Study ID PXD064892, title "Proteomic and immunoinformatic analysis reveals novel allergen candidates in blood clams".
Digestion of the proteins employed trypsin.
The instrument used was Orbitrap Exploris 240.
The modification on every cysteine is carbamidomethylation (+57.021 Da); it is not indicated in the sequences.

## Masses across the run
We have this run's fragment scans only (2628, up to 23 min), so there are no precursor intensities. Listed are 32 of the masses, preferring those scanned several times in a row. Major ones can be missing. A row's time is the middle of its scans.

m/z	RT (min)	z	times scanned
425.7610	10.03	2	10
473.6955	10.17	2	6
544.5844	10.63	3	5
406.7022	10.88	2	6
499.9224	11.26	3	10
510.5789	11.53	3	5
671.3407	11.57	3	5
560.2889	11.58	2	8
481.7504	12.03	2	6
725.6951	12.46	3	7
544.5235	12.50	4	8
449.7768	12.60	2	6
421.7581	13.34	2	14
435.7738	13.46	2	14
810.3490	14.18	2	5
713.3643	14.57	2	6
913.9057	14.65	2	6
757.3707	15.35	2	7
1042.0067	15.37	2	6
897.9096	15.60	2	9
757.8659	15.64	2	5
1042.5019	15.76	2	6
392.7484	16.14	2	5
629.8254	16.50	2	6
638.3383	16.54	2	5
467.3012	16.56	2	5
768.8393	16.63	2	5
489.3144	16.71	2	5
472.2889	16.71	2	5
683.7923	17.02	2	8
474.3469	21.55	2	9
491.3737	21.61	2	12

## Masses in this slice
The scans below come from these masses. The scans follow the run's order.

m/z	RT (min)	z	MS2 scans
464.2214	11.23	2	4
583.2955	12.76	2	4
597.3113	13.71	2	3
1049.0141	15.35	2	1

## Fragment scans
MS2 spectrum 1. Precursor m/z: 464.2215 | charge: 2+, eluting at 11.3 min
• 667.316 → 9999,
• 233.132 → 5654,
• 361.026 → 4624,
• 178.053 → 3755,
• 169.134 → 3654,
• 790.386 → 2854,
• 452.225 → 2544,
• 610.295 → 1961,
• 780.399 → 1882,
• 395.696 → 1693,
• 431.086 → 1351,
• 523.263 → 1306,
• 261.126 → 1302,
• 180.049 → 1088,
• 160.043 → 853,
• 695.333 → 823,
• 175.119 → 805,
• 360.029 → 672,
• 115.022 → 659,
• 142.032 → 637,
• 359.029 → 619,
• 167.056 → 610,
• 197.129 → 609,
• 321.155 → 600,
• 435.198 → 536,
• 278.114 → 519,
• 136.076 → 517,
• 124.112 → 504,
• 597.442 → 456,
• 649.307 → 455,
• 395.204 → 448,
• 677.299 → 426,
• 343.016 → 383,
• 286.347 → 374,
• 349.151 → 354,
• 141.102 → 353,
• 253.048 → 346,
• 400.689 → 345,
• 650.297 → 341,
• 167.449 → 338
Annotated peaks:
  175.119 y1 +R
  452.225 y3 +NY
  667.316 y5 +SQ
  780.399 y6 +I
  261.126 b2 +M[+15.9949]I
  321.155 y2-NH3
  435.198 y3-NH3
  649.307 y5-H2O
  650.297 y5-NH3
  197.129 b2-CH4SO
  233.132 a2
  278.114 internal NY
  136.076 Y immonium
Sequence: M[+15.9949]ISQNYR, confident

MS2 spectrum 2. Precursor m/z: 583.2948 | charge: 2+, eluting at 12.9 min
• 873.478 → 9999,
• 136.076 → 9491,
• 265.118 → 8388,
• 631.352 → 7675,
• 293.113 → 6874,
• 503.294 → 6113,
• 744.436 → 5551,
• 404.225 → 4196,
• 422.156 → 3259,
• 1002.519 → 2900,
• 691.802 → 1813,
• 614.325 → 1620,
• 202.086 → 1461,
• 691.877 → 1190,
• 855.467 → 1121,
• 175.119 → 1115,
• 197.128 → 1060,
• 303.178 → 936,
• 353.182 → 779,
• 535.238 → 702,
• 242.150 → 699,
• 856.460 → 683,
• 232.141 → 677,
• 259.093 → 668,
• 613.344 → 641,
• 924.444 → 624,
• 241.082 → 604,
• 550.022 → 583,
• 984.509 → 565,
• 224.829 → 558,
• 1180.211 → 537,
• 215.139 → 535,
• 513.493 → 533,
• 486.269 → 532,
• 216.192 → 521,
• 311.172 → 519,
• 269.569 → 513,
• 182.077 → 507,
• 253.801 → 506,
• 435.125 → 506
Annotated peaks:
  175.119 y1 +R
  232.141 y2 +G
  303.178 y3 +A
  404.225 y4 +T
  503.294 y5 +V
  631.352 y6 +Q
  744.436 y7 +L
  873.478 y8 +E
  1002.519 y9 +E
  293.113 b2 +YE
  422.156 b3 +E
  535.238 b4 +L
  486.269 y5-NH3
  613.344 y6-H2O
  614.325 y6-NH3
  855.467 y8-H2O
  856.460 y8-NH3
  984.509 y9-H2O
  265.118 a2
  241.082 internal EE-H2O
  242.150 internal LQ
  259.093 internal EE
  136.076 Y immonium
Sequence: YEELQVTAGR, confident

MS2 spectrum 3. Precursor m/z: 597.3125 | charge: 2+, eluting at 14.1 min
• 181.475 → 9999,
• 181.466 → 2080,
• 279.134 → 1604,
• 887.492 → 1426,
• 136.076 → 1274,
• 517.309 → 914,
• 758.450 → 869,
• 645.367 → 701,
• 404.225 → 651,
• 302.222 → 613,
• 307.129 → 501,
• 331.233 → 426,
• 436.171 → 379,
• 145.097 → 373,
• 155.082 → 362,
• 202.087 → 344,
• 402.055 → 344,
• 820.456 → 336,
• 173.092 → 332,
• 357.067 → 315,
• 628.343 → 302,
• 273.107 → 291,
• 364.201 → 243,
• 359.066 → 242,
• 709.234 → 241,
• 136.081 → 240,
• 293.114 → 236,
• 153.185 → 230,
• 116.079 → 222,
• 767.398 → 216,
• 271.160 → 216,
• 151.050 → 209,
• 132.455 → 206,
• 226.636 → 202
Annotated peaks:
  517.309 y5
  645.367 y6 +Q
  758.450 y7 +L
  887.492 y8 +E
  307.129 b2 +YE[+14.0157]
  436.171 b3 +E
  628.343 y6-NH3
  279.134 a2
  136.076 Y immonium
Sequence: YE[+14.0157]ELQVTAGR[+14.0157], possible

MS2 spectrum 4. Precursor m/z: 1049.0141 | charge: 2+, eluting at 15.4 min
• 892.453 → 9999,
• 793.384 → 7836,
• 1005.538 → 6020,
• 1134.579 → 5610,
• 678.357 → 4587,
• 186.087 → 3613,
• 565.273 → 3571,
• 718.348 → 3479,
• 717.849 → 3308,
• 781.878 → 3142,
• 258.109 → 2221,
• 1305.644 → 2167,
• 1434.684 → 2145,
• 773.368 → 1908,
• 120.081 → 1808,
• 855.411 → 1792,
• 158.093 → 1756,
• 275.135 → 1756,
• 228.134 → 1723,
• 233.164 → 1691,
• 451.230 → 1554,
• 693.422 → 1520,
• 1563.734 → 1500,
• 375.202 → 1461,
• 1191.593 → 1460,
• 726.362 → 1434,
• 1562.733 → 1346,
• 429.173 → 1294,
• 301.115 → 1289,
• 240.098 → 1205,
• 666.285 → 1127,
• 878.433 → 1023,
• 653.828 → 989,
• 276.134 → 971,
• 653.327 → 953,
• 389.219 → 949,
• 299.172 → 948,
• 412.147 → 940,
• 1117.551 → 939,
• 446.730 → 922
Annotated peaks:
  275.135 y3 +NAA
  793.384 b7
  892.453 b8 +V
  1005.538 b9 +L
  1134.579 b10 +E
  1191.593 b11 +G
  1305.644 b12 +N
  653.327 b12^2
  1434.684 b13 +E
  717.849 b13^2
  1562.733 b14 +Q
  781.878 b14^2
  855.411 b15^2 +F
  258.109 y3-NH3
  1117.551 b10-NH3
  773.368 b14-NH3^2
  158.093 internal NA-CO
  186.087 internal NA
  228.134 internal NI
  276.134 internal QF
  299.172 internal INA
  301.115 internal EGN
  375.202 internal FIN
  389.219 internal QFI
  429.173 internal GNEQ
  120.081 F immonium
  653.828 b12^2 13C
  718.348 b13^2 13C
  1563.734 b14 13C
Sequence: LGEHNIEVLEGNEQFINAA, confident

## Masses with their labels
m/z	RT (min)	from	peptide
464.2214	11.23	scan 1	M[+15.9949]ISQNYR
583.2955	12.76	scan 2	YEELQVTAGR
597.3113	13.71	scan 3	YE[+14.0157]ELQVTAGR[+14.0157] (only a guess)
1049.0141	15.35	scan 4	LGEHNIEVLEGNEQFINAA